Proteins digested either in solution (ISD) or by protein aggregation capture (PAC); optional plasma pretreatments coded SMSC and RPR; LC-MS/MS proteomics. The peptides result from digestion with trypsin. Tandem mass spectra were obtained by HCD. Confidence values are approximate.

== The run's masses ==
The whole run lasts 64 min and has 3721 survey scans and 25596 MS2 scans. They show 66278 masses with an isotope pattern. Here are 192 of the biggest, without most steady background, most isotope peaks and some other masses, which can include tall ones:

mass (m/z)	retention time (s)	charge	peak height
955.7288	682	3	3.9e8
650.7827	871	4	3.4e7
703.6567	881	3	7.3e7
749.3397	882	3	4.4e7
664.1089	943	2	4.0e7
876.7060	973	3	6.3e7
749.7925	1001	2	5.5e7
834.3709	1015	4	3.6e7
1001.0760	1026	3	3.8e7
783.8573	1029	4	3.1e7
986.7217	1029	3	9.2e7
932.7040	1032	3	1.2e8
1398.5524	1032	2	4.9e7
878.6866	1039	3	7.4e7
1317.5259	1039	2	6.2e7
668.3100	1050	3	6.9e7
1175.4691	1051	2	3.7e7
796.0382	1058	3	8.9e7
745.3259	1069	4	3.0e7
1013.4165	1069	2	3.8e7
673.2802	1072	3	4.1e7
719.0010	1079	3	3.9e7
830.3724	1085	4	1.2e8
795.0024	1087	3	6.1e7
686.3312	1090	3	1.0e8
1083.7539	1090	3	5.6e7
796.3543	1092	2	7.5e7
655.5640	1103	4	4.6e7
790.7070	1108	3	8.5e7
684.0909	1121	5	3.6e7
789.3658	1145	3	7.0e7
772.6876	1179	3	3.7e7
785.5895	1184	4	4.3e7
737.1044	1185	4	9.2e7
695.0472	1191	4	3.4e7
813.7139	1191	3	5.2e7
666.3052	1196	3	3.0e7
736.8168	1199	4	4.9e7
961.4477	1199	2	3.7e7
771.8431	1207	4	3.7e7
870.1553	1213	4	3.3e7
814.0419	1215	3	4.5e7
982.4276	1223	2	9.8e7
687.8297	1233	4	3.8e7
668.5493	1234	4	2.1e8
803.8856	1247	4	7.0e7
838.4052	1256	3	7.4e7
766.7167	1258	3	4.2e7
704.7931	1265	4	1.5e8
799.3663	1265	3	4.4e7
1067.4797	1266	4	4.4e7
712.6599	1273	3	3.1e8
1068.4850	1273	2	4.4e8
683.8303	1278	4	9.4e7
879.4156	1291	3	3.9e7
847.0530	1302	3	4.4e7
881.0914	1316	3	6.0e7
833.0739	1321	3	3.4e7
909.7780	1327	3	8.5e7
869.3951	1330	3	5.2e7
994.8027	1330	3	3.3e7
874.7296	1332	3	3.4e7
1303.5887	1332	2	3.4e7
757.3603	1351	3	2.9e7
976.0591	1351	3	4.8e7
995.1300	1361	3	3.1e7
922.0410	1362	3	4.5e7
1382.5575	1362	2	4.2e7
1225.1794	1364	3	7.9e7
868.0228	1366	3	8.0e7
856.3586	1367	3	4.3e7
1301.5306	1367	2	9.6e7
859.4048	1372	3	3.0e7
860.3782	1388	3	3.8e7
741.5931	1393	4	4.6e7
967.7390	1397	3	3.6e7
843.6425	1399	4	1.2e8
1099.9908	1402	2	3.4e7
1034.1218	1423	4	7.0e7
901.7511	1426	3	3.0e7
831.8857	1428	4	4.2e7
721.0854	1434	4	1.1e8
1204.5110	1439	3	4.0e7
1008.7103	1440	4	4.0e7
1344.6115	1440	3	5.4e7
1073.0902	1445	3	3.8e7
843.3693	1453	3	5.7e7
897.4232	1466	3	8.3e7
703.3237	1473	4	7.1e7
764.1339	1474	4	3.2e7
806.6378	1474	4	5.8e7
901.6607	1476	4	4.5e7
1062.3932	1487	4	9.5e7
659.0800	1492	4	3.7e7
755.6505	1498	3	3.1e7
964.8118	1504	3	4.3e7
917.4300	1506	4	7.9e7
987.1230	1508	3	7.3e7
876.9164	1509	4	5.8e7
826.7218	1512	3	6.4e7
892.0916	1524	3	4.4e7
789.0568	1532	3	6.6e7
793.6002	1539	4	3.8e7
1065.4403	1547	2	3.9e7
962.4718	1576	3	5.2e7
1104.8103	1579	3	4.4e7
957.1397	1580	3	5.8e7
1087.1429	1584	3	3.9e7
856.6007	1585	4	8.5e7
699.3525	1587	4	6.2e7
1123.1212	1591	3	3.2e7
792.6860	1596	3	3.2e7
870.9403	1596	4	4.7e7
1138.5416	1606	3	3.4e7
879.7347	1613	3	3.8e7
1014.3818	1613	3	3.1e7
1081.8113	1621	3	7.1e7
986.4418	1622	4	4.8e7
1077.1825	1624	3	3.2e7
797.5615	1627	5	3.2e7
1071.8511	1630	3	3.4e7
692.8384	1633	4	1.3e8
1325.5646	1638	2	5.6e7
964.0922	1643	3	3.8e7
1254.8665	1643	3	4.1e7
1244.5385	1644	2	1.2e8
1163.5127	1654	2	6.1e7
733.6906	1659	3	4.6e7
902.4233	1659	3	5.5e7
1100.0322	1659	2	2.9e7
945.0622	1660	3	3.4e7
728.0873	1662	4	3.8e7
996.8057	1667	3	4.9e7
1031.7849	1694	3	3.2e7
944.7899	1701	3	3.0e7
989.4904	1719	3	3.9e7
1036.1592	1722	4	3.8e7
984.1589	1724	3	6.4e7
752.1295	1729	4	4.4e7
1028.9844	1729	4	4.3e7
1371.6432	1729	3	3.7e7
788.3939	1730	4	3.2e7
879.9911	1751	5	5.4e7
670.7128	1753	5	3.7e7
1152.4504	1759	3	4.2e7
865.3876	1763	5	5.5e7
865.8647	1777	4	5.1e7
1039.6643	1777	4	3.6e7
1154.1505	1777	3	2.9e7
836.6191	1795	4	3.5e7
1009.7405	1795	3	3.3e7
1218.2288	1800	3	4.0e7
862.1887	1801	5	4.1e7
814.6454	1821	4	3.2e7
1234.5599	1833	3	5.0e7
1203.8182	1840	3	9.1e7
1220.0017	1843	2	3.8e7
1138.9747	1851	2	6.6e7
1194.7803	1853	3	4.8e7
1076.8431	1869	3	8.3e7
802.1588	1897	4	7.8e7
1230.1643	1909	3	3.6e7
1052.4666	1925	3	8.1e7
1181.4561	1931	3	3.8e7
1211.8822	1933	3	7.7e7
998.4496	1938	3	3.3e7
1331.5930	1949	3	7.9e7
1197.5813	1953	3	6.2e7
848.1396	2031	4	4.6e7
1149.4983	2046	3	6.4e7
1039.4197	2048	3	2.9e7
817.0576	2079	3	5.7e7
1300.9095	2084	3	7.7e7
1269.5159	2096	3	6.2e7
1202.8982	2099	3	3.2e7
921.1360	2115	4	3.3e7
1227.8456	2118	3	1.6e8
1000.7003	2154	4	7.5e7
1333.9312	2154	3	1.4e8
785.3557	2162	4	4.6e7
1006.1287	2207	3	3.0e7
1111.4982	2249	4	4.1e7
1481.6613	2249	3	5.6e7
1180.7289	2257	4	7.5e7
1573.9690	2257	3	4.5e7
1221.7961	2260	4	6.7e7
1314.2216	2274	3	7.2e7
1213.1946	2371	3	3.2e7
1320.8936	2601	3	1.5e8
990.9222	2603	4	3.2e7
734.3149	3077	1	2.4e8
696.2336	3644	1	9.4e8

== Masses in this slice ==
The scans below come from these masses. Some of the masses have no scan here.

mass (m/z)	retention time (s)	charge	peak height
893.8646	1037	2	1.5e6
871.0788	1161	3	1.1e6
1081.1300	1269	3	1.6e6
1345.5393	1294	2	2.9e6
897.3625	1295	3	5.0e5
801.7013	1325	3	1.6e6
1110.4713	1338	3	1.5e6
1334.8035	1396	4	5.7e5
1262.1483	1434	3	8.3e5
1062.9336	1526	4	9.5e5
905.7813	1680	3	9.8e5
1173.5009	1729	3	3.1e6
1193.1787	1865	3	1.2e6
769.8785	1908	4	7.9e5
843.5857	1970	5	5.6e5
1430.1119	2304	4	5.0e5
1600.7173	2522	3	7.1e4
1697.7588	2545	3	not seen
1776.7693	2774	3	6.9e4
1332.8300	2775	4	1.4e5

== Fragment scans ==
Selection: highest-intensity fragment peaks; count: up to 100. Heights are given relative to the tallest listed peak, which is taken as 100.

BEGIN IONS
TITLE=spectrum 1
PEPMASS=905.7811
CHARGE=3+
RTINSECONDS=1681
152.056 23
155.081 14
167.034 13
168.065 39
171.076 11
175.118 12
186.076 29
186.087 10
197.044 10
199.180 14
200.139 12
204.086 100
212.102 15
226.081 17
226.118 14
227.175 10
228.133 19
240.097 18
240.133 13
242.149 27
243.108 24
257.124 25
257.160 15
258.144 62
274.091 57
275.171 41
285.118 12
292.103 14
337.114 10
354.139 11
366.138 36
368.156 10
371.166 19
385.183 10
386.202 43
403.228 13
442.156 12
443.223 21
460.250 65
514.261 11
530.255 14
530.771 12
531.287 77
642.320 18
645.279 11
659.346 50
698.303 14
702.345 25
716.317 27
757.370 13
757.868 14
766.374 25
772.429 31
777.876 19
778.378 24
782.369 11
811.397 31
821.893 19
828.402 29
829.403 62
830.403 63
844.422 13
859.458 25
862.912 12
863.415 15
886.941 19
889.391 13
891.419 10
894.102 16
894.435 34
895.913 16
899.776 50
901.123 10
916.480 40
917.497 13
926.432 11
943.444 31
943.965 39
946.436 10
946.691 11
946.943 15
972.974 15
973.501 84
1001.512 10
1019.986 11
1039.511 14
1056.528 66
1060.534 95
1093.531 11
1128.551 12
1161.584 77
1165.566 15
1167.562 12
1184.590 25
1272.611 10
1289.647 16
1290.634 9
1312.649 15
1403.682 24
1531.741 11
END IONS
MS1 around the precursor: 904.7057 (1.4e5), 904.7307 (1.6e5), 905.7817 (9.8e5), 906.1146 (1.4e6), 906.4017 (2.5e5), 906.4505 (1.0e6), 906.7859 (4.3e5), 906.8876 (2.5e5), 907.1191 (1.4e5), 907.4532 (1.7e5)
Marked peaks:
* 275.171 = y(2)
* 403.228 = y(3)
* 460.250 = y(4)
* 531.287 = y(5)
* 659.346 = y(6)
* 772.429 = y(7)
* 859.458 = y(8)
* 916.480 = y(9)
* 973.501 = y(10)
* 1060.534 = y(11)
* 530.771 = y(11)^2+
* 1161.584 = y(12)
* 1289.647 = y(13)
* 1403.682 = y(14)
* 702.345 = y(14)^2+
* 1531.741 = y(15)
* 766.374 = y(15)^2+
* 830.403 = y(16)^2+
* 886.941 = y(17)^2+
* 943.965 = y(18)^2+
* 1093.531 = y(21)^2+
* 1165.566 = y(23)^2+
* 258.144 = b(3)
* 386.202 = b(4)
* 443.223 = b(5)
* 530.255 = b(6)
* 645.279 = b(7)
* 716.317 = b(8)
* 829.403 = b(9)
* 943.444 = b(10)
* 1056.528 = b(11)
* 1184.590 = b(12)
* 1312.649 = b(13)
* 257.160 = y(2)-18
* 514.261 = y(5)-17
* 642.320 = y(6)-17
* 1272.611 = y(13)-17
* 757.370 = y(15)-18^2+
* 757.868 = y(15)-17^2+
* 821.893 = y(16)-17^2+
* 1128.551 = y(22)-17^2+
* 240.133 = b(3)-18
* 698.303 = b(8)-18
* 811.397 = b(9)-18
* 1039.511 = b(11)-17
* 1167.562 = b(12)-17
* 899.776 = prec-18^3+
* 186.087 = internal QG
* 200.139 = internal LN-28
* 228.133 = internal LN
* 242.149 = internal LQ
* 243.108 = internal QN
* 257.124 = internal QQ
* 371.166 = internal QQN
* 385.183 = internal QAGQ
Peptide: SGLQGSDALNIQQNQTSGGSLQAGQQK
Certainty: high, 99%

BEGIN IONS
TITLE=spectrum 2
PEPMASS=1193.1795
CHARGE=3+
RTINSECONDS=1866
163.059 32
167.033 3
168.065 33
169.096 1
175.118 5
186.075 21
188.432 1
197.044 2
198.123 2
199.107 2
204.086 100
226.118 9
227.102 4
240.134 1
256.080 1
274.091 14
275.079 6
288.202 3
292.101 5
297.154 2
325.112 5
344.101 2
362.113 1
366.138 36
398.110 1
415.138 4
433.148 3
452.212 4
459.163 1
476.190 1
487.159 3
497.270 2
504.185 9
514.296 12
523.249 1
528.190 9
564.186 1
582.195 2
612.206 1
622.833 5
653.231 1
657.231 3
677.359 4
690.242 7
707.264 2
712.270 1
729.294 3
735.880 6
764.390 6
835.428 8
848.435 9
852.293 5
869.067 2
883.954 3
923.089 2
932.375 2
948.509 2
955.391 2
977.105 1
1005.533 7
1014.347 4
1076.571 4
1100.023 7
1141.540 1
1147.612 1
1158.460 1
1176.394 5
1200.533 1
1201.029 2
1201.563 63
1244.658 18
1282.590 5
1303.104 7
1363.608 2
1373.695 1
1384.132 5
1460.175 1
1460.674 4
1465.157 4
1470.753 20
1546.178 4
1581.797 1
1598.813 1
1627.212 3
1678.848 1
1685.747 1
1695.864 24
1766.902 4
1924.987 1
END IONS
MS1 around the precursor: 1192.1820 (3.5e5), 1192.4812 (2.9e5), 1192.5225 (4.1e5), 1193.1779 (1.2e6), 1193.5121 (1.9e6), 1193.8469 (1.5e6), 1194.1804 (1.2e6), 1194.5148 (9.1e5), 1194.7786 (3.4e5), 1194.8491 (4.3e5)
Marked peaks:
* 175.118 = y(1)
* 288.202 = y(2)
* 514.296 = y(4)
* 677.359 = y(5)
* 764.390 = y(6)
* 835.428 = y(7)
* 948.509 = y(8)
* 1005.533 = y(9)
* 1076.571 = y(10)
* 1147.612 = y(11)
* 1244.658 = y(12)
* 622.833 = y(12)^2+
* 1373.695 = y(13)
* 1470.753 = y(14)
* 735.880 = y(14)^2+
* 1598.813 = y(15)
* 1695.864 = y(16)
* 848.435 = y(16)^2+
* 1766.902 = y(17)
* 883.954 = y(17)^2+
* 275.079 = b(2)
* 362.113 = b(3)
* 433.148 = b(4)
* 504.185 = b(5)
* 729.294 = b(7)
* 955.391 = b(9)
* 1685.747 = b(17)
* 497.270 = y(4)-17
* 1581.797 = y(15)-17
* 1678.848 = y(16)-17
* 344.101 = b(3)-18
* 415.138 = b(4)-18
* 487.159 = b(5)-17
* 712.270 = b(7)-17
* 476.190 = a(5)
* 168.065 = HexNAc-2H2O
* 186.075 = HexNAc-H2O
* 204.086 = HexNAc
* 366.138 = HexHexNAc
* 528.190 = Hex2HexNAc
* 869.067 = Y2^3+
* 923.089 = Y3^3+
* 977.105 = Y4^3+
* 1100.023 = Y0^2+
* 1201.563 = Y1^2+
* 1303.104 = Y2^2+
* 1384.132 = Y3^2+
* 1465.157 = Y4^2+
* 1546.178 = Y5^2+
* 169.096 = internal AP
* 198.123 = internal PQ-28
* 199.107 = internal PE-28
* 226.118 = internal PQ
* 227.102 = internal PE
* 240.134 = internal AAP
* 297.154 = internal APQ
* 452.212 = internal PQPE
* 523.249 = internal PEPAAG
Peptide: NC(cam)SAAPQPEPAAGLASYPELR carrying about 1378 Da of N-glycan of unsettled composition
Certainty: fairly high, 90%

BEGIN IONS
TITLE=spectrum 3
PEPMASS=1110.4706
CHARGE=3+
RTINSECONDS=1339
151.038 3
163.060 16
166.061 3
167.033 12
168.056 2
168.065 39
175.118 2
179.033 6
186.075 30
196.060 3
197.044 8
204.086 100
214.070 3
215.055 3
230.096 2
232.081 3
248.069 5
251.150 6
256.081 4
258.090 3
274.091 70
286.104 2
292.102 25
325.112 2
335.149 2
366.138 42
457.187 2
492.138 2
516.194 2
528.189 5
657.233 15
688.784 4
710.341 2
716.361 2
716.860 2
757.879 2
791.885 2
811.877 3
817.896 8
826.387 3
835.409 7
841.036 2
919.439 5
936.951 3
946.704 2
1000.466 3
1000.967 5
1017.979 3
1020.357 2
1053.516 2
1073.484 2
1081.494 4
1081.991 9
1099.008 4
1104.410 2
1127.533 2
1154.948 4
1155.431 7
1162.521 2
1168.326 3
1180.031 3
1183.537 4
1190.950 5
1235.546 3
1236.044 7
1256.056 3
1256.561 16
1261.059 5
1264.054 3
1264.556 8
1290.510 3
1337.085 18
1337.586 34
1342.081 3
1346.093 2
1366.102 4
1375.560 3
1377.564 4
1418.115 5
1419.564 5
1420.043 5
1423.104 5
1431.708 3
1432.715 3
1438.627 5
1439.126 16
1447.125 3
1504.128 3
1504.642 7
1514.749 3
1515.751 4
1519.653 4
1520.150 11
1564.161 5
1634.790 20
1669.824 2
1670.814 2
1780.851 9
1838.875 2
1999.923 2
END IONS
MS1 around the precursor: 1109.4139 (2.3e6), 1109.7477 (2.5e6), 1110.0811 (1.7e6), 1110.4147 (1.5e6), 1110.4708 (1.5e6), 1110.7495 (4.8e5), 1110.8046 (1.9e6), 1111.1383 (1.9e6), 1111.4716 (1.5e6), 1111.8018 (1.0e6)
Marked peaks:
* 175.118 = y(1)
* 335.149 = y(2)
* 826.387 = y(6)
* 1053.516 = y(8)
* 251.150 = b(2)
* 168.065 = HexNAc-2H2O
* 186.075 = HexNAc-H2O
* 204.086 = HexNAc
* 274.091 = NeuAc-H2O
* 292.102 = NeuAc
* 366.138 = HexHexNAc
* 528.189 = Hex2HexNAc
* 657.233 = HexHexNAcNeuAc
* 716.361 = Y0^2+
* 817.896 = Y1^2+
* 919.439 = Y2^2+
* 1000.466 = Y3^2+
* 1081.494 = Y4^2+
* 1162.521 = Y5^2+
* 1431.708 = Y0
* 1634.790 = Y1
* 1780.851 = Y1+Fuc
* 1999.923 = Y3
* 716.860 = Y0^2+ M+1
* 1000.967 = Y3^2+ M+1
* 1081.991 = Y4^2+ M+1
* 1432.715 = Y0 M+1
Peptide: IHQN(HexNAc4Hex4Fuc1NeuAc1)ITYQVC(cam)R
Certainty: fairly high, 90%

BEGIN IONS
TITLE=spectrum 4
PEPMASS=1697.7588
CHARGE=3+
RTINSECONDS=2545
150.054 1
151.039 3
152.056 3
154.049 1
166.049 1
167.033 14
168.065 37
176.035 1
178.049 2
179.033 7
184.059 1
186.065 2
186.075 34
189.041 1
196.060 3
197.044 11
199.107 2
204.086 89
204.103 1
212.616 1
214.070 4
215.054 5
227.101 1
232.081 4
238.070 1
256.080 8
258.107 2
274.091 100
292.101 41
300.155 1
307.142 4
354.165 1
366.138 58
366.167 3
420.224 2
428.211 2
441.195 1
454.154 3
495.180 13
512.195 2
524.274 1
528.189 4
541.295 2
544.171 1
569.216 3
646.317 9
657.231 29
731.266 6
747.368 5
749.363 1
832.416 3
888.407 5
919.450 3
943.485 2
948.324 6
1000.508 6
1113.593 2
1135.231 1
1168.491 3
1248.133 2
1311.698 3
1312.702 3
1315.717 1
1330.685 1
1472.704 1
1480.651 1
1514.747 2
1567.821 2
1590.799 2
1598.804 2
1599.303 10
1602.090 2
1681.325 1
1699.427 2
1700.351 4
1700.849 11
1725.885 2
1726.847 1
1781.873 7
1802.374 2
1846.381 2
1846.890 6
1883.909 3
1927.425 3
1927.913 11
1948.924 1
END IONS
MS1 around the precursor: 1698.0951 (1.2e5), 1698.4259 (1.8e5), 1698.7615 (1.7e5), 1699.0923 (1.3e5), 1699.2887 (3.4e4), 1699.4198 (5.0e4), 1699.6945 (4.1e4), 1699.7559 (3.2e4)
Marked peaks:
* 307.142 = y(2)
* 420.224 = y(3)
* 646.317 = y(5)
* 747.368 = y(6)
* 943.485 = y(8)
* 1000.508 = y(9)
* 1113.593 = y(10)
* 1311.698 = y(12)
* 428.211 = b(4)
* 541.295 = b(5)
* 832.416 = b(8)
* 919.450 = b(9)
* 1472.704 = b(14)
* 524.274 = b(5)-17
* 168.065 = HexNAc-2H2O
* 186.075 = HexNAc-H2O
* 204.086 = HexNAc
* 274.091 = NeuAc-H2O
* 292.101 = NeuAc
* 366.138 = HexHexNAc
* 528.189 = Hex2HexNAc
* 657.231 = HexHexNAcNeuAc
* 1598.804 = Y0^2+
* 1700.351 = Y1^2+
* 199.107 = internal PT
* 227.101 = internal PE
* 258.107 = internal QE
* 300.155 = internal TPT
* 441.195 = internal PDID
* 1312.702 = y(12) M+1
* 1700.849 = Y1^2+ M+1
Peptide: GIQELYGASPDIDLGTGPTPTLGPVTPEIC(cam)K with O-linked sugar of composition HexNAc2Hex2NeuAc4 (+1894.646 Da) (unlocalised)
Certainty: fairly high, 90%

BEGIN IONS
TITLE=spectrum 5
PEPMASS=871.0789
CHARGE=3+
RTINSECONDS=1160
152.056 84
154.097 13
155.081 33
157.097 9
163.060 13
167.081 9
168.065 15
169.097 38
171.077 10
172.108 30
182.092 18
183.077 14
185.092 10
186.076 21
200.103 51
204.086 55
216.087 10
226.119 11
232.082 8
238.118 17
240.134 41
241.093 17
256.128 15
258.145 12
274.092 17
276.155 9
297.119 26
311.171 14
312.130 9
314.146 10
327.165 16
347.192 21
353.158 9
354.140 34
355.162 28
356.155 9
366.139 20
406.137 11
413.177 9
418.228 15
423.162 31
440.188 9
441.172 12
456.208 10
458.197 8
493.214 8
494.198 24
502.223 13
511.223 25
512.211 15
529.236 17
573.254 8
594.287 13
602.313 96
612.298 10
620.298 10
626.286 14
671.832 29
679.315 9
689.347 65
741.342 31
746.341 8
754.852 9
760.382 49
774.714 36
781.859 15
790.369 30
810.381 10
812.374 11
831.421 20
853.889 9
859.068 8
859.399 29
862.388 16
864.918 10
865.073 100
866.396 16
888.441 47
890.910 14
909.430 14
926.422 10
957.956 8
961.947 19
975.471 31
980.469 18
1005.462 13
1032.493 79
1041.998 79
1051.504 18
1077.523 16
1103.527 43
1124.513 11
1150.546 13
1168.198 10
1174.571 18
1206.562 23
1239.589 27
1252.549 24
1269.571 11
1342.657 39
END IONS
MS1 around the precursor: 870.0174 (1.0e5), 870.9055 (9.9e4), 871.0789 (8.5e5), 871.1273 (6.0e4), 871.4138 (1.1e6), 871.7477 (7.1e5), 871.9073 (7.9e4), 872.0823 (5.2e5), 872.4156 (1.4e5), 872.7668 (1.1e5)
Marked peaks:
* 276.155 = y(2)
* 347.192 = y(3)
* 418.228 = y(4)
* 602.313 = y(6)
* 689.347 = y(7)
* 760.382 = y(8)
* 831.421 = y(9)
* 888.441 = y(10)
* 975.471 = y(11)
* 1032.493 = y(12)
* 1103.527 = y(13)
* 1174.571 = y(14)
* 1342.657 = y(16)
* 671.832 = y(16)^2+
* 864.918 = y(19)^2+
* 957.956 = y(21)^2+
* 1041.998 = y(23)^2+
* 1077.523 = y(24)^2+
* 1206.562 = y(27)^2+
* 200.103 = b(2)
* 314.146 = b(3)
* 458.197 = b(5)
* 529.236 = b(6)
* 626.286 = b(7)
* 1269.571 = b(13)
* 754.852 = b(16)^2+
* 790.369 = b(17)^2+
* 862.388 = b(19)^2+
* 890.910 = b(20)^2+
* 926.422 = b(21)^2+
* 961.947 = b(22)^2+
* 1005.462 = b(23)^2+
* 258.145 = y(2)-18
* 182.092 = b(2)-18
* 183.077 = b(2)-17
* 297.119 = b(3)-17
* 353.158 = b(4)-18
* 354.140 = b(4)-17
* 440.188 = b(5)-18
* 441.172 = b(5)-17
* 511.223 = b(6)-18
* 512.211 = b(6)-17
* 679.315 = b(8)-18
* 1252.549 = b(13)-17
* 746.341 = b(16)-17^2+
* 781.859 = b(17)-17^2+
* 853.889 = b(19)-17^2+
* 1124.513 = b(26)-17^2+
* 172.108 = a(2)
* 865.073 = prec-18^3+
* 157.097 = internal SP-28
* 167.081 = internal SP-18
* 169.097 = internal AP
* 185.092 = internal SP
* 238.118 = internal SAP-18
* 240.134 = internal APA
* 256.128 = internal SAP
* 311.171 = internal APAA
* 327.165 = internal SAPA
* 355.162 = internal PAAD
* 456.208 = internal PSAAE
* 612.298 = internal PAADKE
Peptide: QANGSAPAADKEEPAAAGSGAASPSAAEK
Certainty: high, 99%

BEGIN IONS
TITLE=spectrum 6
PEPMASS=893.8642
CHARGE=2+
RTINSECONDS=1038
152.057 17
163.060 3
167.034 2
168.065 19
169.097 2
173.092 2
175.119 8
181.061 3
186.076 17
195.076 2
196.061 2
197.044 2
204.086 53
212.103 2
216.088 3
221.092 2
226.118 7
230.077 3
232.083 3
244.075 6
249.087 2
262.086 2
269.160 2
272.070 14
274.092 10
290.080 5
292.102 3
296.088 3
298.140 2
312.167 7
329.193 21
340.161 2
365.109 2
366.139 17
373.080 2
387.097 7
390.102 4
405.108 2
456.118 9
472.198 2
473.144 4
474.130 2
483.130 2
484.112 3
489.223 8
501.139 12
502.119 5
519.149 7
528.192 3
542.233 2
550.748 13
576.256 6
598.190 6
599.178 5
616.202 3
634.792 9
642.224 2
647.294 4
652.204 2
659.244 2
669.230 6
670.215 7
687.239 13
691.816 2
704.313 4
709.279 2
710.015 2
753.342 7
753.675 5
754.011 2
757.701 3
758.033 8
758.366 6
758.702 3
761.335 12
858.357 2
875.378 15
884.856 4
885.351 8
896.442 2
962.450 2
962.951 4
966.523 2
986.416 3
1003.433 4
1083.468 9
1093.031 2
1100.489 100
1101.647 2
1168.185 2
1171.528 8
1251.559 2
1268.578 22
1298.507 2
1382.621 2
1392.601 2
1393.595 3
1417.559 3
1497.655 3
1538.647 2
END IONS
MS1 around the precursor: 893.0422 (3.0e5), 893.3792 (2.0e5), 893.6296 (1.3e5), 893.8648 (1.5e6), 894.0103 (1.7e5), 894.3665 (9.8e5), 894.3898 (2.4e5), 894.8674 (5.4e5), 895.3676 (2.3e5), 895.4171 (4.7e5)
Marked peaks:
* 175.119 = y(1)
* 329.193 = y(3)
* 489.223 = y(4)
* 576.256 = y(5)
* 647.294 = y(6)
* 704.313 = y(7)
* 761.335 = y(8)
* 875.378 = y(9)
* 1003.433 = y(10)
* 1100.489 = y(11)
* 550.748 = y(11)^2+
* 1171.528 = y(12)
* 1268.578 = y(13)
* 634.792 = y(13)^2+
* 1382.621 = y(14)
* 691.816 = y(14)^2+
* 1497.655 = y(15)
* 290.080 = b(2)
* 405.108 = b(3)
* 519.149 = b(4)
* 616.202 = b(5)
* 687.239 = b(6)
* 1298.507 = b(13)
* 312.167 = y(3)-17
* 472.198 = y(4)-17
* 858.357 = y(9)-17
* 986.416 = y(10)-17
* 1083.468 = y(11)-17
* 542.233 = y(11)-17^2+
* 1251.559 = y(13)-17
* 272.070 = b(2)-18
* 387.097 = b(3)-18
* 501.139 = b(4)-18
* 502.119 = b(4)-17
* 598.190 = b(5)-18
* 599.178 = b(5)-17
* 669.230 = b(6)-18
* 670.215 = b(6)-17
* 262.086 = a(2)
* 659.244 = a(6)
* 884.856 = prec-18^2+
* 885.351 = prec-17^2+
* 169.097 = internal PA
* 212.103 = internal NP
* 226.118 = internal PQ
* 230.077 = internal DN
* 340.161 = internal PQN
Peptide: EC(cam)DNPAPQNGGASC(cam)PGR
Certainty: high, 99%

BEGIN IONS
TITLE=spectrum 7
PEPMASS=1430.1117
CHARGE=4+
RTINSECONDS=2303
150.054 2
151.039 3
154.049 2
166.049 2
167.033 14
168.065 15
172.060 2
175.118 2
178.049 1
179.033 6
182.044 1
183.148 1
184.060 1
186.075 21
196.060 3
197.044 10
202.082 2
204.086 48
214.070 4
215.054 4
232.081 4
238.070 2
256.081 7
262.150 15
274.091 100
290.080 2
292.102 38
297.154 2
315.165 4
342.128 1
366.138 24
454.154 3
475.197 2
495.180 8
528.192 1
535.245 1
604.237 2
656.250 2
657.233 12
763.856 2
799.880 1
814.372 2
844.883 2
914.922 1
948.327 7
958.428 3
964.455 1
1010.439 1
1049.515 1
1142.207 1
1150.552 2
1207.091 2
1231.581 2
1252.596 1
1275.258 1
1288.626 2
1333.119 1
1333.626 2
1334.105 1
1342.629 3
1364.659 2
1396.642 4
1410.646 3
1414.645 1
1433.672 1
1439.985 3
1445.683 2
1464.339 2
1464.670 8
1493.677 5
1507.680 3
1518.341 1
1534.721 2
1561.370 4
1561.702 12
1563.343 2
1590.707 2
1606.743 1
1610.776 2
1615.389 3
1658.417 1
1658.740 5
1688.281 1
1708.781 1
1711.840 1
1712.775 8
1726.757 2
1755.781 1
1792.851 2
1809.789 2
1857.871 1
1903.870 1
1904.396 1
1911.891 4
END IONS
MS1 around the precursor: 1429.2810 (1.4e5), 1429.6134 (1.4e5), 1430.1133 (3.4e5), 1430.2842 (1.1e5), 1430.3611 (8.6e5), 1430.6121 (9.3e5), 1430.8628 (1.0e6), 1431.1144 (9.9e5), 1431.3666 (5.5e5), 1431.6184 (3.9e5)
Marked peaks: -
Peptide: unknown

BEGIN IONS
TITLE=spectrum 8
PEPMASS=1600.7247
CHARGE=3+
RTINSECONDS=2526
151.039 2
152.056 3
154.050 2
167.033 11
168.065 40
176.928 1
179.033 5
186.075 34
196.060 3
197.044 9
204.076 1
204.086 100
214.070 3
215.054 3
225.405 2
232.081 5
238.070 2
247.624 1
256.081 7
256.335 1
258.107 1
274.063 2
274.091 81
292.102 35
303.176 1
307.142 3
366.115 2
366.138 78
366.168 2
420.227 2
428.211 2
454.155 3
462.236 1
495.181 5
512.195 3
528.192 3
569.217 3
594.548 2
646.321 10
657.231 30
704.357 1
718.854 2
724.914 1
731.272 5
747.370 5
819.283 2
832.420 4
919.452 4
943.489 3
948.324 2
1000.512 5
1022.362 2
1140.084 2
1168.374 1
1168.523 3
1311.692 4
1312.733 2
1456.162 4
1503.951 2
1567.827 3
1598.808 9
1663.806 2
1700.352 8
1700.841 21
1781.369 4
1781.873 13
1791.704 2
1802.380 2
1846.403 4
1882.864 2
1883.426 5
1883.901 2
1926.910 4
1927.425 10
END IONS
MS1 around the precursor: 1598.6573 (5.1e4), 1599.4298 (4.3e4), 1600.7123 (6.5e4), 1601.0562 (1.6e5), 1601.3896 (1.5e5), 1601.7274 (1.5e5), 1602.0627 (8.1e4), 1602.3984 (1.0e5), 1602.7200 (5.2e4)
Marked peaks: -
Peptide: no confident match

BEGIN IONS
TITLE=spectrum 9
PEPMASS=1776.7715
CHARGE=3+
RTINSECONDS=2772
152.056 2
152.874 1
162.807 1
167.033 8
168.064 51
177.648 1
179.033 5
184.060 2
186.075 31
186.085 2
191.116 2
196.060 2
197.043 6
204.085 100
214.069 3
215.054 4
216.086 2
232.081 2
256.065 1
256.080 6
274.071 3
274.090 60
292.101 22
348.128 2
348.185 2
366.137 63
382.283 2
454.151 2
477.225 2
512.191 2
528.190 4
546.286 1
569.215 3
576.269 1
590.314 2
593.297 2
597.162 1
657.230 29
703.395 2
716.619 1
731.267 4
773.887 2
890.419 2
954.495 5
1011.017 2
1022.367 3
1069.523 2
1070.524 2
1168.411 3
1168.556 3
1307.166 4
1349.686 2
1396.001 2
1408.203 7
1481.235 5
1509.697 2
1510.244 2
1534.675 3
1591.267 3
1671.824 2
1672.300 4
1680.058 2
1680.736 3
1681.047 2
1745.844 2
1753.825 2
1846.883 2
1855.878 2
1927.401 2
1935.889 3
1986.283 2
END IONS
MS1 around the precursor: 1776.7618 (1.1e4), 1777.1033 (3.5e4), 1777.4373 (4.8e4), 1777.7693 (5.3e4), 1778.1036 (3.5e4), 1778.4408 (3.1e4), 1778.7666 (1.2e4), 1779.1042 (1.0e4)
Marked peaks:
* 348.185 = y(3)
* 477.225 = y(4)
* 590.314 = y(5)
* 703.395 = y(6)
* 954.495 = y(8)
* 1069.523 = y(9)
* 890.419 = b(8)
* 191.116 = a(2)
* 168.064 = HexNAc-2H2O
* 186.075 = HexNAc-H2O
* 204.085 = HexNAc
* 274.090 = NeuAc-H2O
* 292.101 = NeuAc
* 366.137 = HexHexNAc
* 512.191 = HexHexNAcFuc
* 528.190 = Hex2HexNAc
* 657.230 = HexHexNAcNeuAc
* 1408.203 = Y1^2+
* 1481.235 = Y1+Fuc^2+
* 1070.524 = y(9) M+1
Peptide: AFEN(HexNAc5Hex6Fuc1NeuAc2)VTDLQWLILDHNLLENSK
Certainty: fairly high, 90%

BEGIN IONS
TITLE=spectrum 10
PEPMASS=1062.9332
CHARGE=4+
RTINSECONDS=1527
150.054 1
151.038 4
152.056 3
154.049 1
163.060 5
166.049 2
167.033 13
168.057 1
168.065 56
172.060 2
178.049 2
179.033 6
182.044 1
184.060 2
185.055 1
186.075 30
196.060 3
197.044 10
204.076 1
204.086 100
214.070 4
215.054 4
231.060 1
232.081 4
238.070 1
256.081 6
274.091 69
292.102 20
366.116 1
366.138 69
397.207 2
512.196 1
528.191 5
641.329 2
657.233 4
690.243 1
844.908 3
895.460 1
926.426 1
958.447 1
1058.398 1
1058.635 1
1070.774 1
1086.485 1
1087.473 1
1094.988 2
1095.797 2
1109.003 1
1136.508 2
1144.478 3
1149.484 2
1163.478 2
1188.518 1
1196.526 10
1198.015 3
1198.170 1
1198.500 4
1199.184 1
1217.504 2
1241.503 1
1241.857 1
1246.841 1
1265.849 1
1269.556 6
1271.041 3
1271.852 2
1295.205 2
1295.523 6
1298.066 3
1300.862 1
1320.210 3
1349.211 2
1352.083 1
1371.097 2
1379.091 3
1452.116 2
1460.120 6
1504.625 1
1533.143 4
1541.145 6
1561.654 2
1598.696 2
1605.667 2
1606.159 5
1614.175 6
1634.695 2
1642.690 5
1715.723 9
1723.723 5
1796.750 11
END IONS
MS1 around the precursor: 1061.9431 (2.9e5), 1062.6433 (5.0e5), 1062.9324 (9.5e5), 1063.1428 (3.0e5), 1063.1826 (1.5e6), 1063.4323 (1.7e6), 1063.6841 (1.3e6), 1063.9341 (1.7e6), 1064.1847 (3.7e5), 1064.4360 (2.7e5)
Marked peaks:
* 397.207 = y(3)
* 641.329 = b(5)
* 958.447 = b(8)
* 1086.485 = b(9)
* 168.065 = HexNAc-2H2O
* 186.075 = HexNAc-H2O
* 204.086 = HexNAc
* 274.091 = NeuAc-H2O
* 292.102 = NeuAc
* 366.138 = HexHexNAc
* 512.196 = HexHexNAcFuc
* 528.191 = Hex2HexNAc
* 657.233 = HexHexNAcNeuAc
* 1094.988 = Y0^2+
* 1196.526 = Y1^2+
* 1269.556 = Y1+Fuc^2+
* 1298.066 = Y2^2+
* 1371.097 = Y2+Fuc^2+
* 1379.091 = Y3^2+
* 1460.120 = Y4^2+
* 1541.145 = Y5^2+
Peptide: LRNPC(cam)TSEQN(HexNAc4Hex5Fuc1NeuAc1)C(cam)TSPFSYK
Certainty: fairly high, 90%

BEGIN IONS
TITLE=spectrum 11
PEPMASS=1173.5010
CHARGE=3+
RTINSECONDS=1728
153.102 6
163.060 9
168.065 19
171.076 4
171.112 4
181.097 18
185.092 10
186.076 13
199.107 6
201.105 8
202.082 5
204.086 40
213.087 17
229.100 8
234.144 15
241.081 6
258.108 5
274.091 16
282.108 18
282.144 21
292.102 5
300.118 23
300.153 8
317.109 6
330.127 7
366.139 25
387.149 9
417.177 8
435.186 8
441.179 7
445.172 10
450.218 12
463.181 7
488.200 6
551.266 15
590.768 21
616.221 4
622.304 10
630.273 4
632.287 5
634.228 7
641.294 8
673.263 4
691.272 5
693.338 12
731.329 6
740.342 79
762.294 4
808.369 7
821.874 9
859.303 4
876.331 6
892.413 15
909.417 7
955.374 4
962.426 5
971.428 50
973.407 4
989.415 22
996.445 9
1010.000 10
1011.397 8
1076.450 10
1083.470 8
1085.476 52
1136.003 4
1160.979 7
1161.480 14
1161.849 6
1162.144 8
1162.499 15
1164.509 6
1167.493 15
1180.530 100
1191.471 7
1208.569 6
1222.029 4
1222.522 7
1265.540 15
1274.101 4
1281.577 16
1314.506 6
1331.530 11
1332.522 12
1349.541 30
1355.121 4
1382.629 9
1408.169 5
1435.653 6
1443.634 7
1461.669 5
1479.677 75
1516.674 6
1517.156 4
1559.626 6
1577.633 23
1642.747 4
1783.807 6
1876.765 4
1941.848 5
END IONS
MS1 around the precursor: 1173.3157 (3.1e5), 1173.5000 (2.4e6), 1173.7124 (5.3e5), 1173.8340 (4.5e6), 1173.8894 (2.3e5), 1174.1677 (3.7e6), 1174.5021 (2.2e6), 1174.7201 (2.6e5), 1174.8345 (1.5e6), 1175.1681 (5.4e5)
Marked peaks:
* 234.144 = y(2)
* 450.218 = y(4)
* 551.266 = y(5)
* 622.304 = y(6)
* 693.338 = y(7)
* 808.369 = y(8)
* 909.417 = y(9)
* 996.445 = y(10)
* 1083.470 = y(11)
* 1180.530 = y(12)
* 590.768 = y(12)^2+
* 1281.577 = y(13)
* 641.294 = y(13)^2+
* 1382.629 = y(14)
* 1479.677 = y(15)
* 740.342 = y(15)^2+
* 1642.747 = y(16)
* 821.874 = y(16)^2+
* 1941.848 = y(19)
* 971.428 = y(19)^2+
* 1085.476 = y(21)^2+
* 1136.003 = y(22)^2+
* 1164.509 = y(23)^2+
* 1222.029 = y(24)^2+
* 1265.540 = y(25)^2+
* 202.082 = b(2)
* 317.109 = b(3)
* 634.228 = b(6)
* 762.294 = b(7)
* 876.331 = b(8)
* 989.415 = b(9)
* 1076.450 = b(10)
* 1191.471 = b(11)
* 1349.541 = b(13)
* 1577.633 = b(15)
* 632.287 = y(13)-18^2+
* 1461.669 = y(15)-18
* 962.426 = y(19)-18^2+
* 616.221 = b(6)-18
* 859.303 = b(8)-17
* 1331.530 = b(13)-18
* 1332.522 = b(13)-17
* 1559.626 = b(15)-18
* 1167.493 = prec-18^3+
* 171.112 = internal TP-28
* 181.097 = internal TP-18
* 185.092 = internal PS
* 199.107 = internal TP
* 201.105 = internal PM-28
* 213.087 = internal PD
* 229.100 = internal PM
* 258.108 = internal EQ
* 282.108 = internal PDS-18
* 282.144 = internal PTT-18
* 300.118 = internal PDS
* 300.153 = internal PTT
* 441.179 = internal PMPD
* 463.181 = internal PDSY
* 488.200 = internal PSSTD
* 691.272 = internal PMPDSY
* 1222.522 = y(24)^2+ M+1
Peptide: SNDSTEQNLSDGTPMPDSYPTTPSSTDAATSESK
Certainty: high, 99%

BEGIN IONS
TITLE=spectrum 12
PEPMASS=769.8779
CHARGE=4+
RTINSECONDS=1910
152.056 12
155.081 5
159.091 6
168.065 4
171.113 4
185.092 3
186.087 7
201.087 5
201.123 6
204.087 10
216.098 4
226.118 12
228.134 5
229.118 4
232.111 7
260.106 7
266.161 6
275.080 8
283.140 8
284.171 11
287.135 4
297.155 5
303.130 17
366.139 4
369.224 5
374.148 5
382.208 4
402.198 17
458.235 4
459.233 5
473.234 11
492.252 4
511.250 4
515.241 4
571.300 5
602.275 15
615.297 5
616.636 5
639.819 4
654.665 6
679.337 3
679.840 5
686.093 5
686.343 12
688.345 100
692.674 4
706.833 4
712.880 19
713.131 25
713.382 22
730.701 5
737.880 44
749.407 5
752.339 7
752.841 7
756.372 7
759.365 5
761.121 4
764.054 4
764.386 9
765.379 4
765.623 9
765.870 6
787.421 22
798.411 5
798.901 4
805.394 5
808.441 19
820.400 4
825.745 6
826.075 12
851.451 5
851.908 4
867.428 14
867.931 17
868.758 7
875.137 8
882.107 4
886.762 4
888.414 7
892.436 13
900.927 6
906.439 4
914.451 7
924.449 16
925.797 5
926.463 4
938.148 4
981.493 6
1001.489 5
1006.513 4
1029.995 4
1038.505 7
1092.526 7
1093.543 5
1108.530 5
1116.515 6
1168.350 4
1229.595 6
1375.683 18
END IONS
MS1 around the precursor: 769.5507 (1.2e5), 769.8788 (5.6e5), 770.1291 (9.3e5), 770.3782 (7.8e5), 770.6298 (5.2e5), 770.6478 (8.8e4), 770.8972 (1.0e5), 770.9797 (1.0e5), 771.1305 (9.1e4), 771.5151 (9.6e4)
Marked peaks:
* 284.171 = y(2)
* 571.300 = y(4)
* 1006.513 = y(8)
* 1093.543 = y(9)
* 639.819 = y(11)^2+
* 1375.683 = y(12)
* 688.345 = y(12)^2+
* 459.233 = y(12)^3+
* 737.880 = y(13)^2+
* 492.252 = y(13)^3+
* 787.421 = y(14)^2+
* 867.428 = y(15)^2+
* 924.449 = y(16)^2+
* 616.636 = y(16)^3+
* 1038.505 = y(18)^2+
* 692.674 = y(18)^3+
* 764.054 = y(20)^3+
* 825.745 = y(22)^3+
* 868.758 = y(23)^3+
* 892.436 = y(24)^3+
* 303.130 = b(3)
* 402.198 = b(4)
* 473.234 = b(5)
* 602.275 = b(6)
* 1001.489 = b(10)
* 1116.515 = b(11)
* 1229.595 = b(12)
* 266.161 = y(2)-18
* 851.451 = y(7)-18
* 679.337 = y(12)-18^2+
* 1029.995 = y(18)-17^2+
* 765.379 = prec-18^4+
* 765.623 = prec-17^4+
* 155.081 = internal PG
* 171.113 = internal VA
* 186.087 = internal GQ
* 201.087 = internal AE
* 201.123 = internal VT
* 216.098 = internal SQ
* 228.134 = internal QV
* 229.118 = internal LD
* 232.111 = internal C(cam)V-28
* 260.106 = internal C(cam)V
* 275.080 = internal NC(cam)
* 283.140 = internal PGQ
* 287.135 = internal GQT
* 374.148 = internal NC(cam)V
* 382.208 = internal VPGQ
* 159.091 = imm W
* 679.840 = y(12)-18^2+ M+1
* 764.386 = y(20)^3+ M+1
* 765.870 = prec-17^4+ M+1
* 826.075 = y(22)^3+ M+1
* 867.931 = y(15)^2+ M+1
Peptide: SSQVAEGQTLDLNC(cam)VVPGQSHAQVTWHK
Certainty: high, 99%

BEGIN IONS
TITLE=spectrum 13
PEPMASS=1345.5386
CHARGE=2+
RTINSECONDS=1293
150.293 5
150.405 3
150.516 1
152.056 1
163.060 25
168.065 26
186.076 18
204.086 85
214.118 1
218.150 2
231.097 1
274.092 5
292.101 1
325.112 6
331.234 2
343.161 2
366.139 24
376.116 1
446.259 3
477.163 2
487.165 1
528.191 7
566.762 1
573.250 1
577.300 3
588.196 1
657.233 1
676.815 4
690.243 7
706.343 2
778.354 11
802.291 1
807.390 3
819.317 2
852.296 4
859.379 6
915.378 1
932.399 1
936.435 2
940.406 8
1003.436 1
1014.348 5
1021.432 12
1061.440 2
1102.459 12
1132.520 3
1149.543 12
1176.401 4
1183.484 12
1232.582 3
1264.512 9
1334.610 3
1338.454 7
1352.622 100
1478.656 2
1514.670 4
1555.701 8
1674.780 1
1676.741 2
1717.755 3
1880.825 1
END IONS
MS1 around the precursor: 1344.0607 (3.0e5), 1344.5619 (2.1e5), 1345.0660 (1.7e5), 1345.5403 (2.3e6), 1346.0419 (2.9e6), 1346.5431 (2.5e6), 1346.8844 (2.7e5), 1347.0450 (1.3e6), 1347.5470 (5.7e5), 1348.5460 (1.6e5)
Marked peaks:
* 218.150 = y(2)
* 331.234 = y(3)
* 446.259 = y(4)
* 577.300 = y(5)
* 706.343 = y(6)
* 807.390 = y(7)
* 936.435 = y(8)
* 214.118 = b(2)
* 343.161 = b(3)
* 573.250 = b(5)
* 819.317 = b(7)
* 932.399 = b(8)
* 1003.436 = b(9)
* 802.291 = b(7)-17
* 915.378 = b(8)-17
* 168.065 = HexNAc-2H2O
* 186.076 = HexNAc-H2O
* 204.086 = HexNAc
* 366.139 = HexHexNAc
* 528.191 = Hex2HexNAc
* 676.815 = Y1^2+
* 778.354 = Y2^2+
* 859.379 = Y3^2+
* 940.406 = Y4^2+
* 1021.432 = Y5^2+
* 1149.543 = Y0
* 1352.622 = Y1
* 1555.701 = Y2
* 1717.755 = Y3
* 231.097 = internal ET
* 376.116 = internal EMD
* 477.163 = internal TEMD
Peptide: VNETEMDIAK carrying about 1541 Da of N-glycan of unsettled composition
Certainty: fairly high, 90%

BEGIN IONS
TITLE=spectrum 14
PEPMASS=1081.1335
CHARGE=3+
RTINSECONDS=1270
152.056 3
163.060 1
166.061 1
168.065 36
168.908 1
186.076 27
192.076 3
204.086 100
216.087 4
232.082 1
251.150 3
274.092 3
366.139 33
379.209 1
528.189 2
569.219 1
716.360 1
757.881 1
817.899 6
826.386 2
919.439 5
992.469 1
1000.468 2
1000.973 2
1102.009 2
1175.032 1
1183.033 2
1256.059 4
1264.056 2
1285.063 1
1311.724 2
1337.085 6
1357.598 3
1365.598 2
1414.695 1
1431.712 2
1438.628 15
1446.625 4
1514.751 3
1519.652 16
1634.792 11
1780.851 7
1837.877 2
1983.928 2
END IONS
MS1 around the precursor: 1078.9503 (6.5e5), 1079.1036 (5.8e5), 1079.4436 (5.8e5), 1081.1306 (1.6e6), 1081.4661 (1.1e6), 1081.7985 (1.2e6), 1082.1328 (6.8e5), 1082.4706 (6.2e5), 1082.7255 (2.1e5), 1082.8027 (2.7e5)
Marked peaks:
* 826.386 = y(6)
* 251.150 = b(2)
* 379.209 = b(3)
* 168.065 = HexNAc-2H2O
* 186.076 = HexNAc-H2O
* 204.086 = HexNAc
* 366.139 = HexHexNAc
* 528.189 = Hex2HexNAc
* 716.360 = Y0^2+
* 817.899 = Y1^2+
* 919.439 = Y2^2+
* 992.469 = Y2+Fuc^2+
* 1000.468 = Y3^2+
* 1431.712 = Y0
* 1634.792 = Y1
* 1780.851 = Y1+Fuc
* 1837.877 = Y2
* 1983.928 = Y2+Fuc
* 1000.973 = Y3^2+ M+1
Peptide: IHQN(HexNAc5Hex4Fuc1)ITYQVC(cam)R
Certainty: fairly high, 90%

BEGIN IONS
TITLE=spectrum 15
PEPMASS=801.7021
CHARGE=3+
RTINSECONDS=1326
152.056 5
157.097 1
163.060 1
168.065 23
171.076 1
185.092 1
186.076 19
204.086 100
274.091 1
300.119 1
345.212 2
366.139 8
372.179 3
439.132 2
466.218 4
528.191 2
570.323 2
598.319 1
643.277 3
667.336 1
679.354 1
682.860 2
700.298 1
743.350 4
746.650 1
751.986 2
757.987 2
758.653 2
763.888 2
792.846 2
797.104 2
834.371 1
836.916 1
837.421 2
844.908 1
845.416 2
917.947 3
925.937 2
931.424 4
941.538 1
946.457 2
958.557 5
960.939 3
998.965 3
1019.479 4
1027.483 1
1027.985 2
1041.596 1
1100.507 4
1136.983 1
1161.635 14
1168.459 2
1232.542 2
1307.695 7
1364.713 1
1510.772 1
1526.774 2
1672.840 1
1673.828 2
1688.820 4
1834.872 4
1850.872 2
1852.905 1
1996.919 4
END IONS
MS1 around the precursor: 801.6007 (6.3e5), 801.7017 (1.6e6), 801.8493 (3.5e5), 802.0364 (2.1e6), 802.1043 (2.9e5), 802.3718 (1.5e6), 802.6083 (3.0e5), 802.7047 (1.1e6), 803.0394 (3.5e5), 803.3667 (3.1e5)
Marked peaks: -
Peptide: unidentified

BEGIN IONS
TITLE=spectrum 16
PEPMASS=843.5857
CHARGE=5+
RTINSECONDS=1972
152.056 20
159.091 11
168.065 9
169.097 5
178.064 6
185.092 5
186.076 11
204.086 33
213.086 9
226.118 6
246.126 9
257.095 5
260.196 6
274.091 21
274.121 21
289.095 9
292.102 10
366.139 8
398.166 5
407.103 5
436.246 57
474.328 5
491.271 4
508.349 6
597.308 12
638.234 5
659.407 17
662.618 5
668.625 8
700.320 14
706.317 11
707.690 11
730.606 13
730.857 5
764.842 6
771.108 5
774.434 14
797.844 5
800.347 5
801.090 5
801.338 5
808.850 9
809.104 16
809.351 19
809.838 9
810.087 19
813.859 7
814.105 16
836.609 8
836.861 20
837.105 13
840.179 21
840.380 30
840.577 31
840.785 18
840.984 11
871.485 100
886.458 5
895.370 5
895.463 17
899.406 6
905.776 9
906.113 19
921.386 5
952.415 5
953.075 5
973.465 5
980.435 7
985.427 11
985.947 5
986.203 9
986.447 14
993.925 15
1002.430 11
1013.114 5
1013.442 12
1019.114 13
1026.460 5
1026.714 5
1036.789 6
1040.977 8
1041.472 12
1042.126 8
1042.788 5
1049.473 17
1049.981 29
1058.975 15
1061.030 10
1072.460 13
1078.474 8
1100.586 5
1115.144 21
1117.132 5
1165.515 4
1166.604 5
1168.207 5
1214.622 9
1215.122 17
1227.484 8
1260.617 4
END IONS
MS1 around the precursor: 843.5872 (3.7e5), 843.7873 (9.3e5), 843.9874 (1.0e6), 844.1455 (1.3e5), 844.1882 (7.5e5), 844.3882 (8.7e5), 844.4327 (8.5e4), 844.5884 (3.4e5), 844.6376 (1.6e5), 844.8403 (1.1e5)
Marked peaks:
* 260.196 = y(2)
* 474.328 = y(4)
* 659.407 = y(6)
* 774.434 = y(7)
* 871.485 = y(8)
* 436.246 = y(8)^2+
* 1260.617 = y(11)
* 274.121 = b(2)
* 1002.430 = b(17)^2+
* 668.625 = b(17)^3+
* 1058.975 = b(18)^2+
* 706.317 = b(18)^3+
* 952.415 = b(24)^3+
* 985.427 = b(25)^3+
* 1019.114 = b(26)^3+
* 1072.460 = b(27)^3+
* 1115.144 = b(28)^3+
* 491.271 = y(9)-18^2+
* 1040.977 = y(18)-17^2+
* 993.925 = b(17)-17^2+
* 246.126 = a(2)
* 840.179 = prec-17^5+
* 398.166 = internal QPDG
* 407.103 = internal C(cam)MD
* 638.234 = internal PDQC(cam)H
* 159.091 = imm W
* 840.380 = prec-17^5+ M+1
* 840.577 = prec-17^5+ M+2
* 1041.472 = y(18)-17^2+ M+1
Peptide: IC(cam)MDEDGNEKRPGDVWTLPDQC(cam)HTVTC(cam)QPDGQTLLK
Certainty: fairly high, 90%

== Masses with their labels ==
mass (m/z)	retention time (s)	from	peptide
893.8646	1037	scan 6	EC(cam)DNPAPQNGGASC(cam)PGR
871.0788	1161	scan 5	QANGSAPAADKEEPAAAGSGAASPSAAEK
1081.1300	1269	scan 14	IHQN(HexNAc5Hex4Fuc1)ITYQVC(cam)R
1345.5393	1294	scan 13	VNETEMDIAK with an N-glycan of about 1541 Da, composition not settled
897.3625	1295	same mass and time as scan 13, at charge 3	VNETEMDIAK carrying about 1541 Da of N-glycan of unsettled composition
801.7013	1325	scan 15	not assigned
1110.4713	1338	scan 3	IHQN(HexNAc4Hex4Fuc1NeuAc1)ITYQVC(cam)R
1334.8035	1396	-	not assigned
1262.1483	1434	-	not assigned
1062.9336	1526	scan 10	LRNPC(cam)TSEQN(HexNAc4Hex5Fuc1NeuAc1)C(cam)TSPFSYK
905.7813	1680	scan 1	SGLQGSDALNIQQNQTSGGSLQAGQQK
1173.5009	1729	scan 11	SNDSTEQNLSDGTPMPDSYPTTPSSTDAATSESK
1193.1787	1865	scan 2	NC(cam)SAAPQPEPAAGLASYPELR plus an N-glycan near 1378 Da; its composition is open
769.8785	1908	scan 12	SSQVAEGQTLDLNC(cam)VVPGQSHAQVTWHK
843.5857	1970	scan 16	IC(cam)MDEDGNEKRPGDVWTLPDQC(cam)HTVTC(cam)QPDGQTLLK
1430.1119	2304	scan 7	not assigned
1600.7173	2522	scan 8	not assigned
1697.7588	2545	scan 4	GIQELYGASPDIDLGTGPTPTLGPVTPEIC(cam)K with O-linked sugar of composition HexNAc2Hex2NeuAc4 (+1894.646 Da) (unlocalised)
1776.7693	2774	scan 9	AFEN(HexNAc5Hex6Fuc1NeuAc2)VTDLQWLILDHNLLENSK
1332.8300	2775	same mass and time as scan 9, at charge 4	AFEN(HexNAc5Hex6Fuc1NeuAc2)VTDLQWLILDHNLLENSK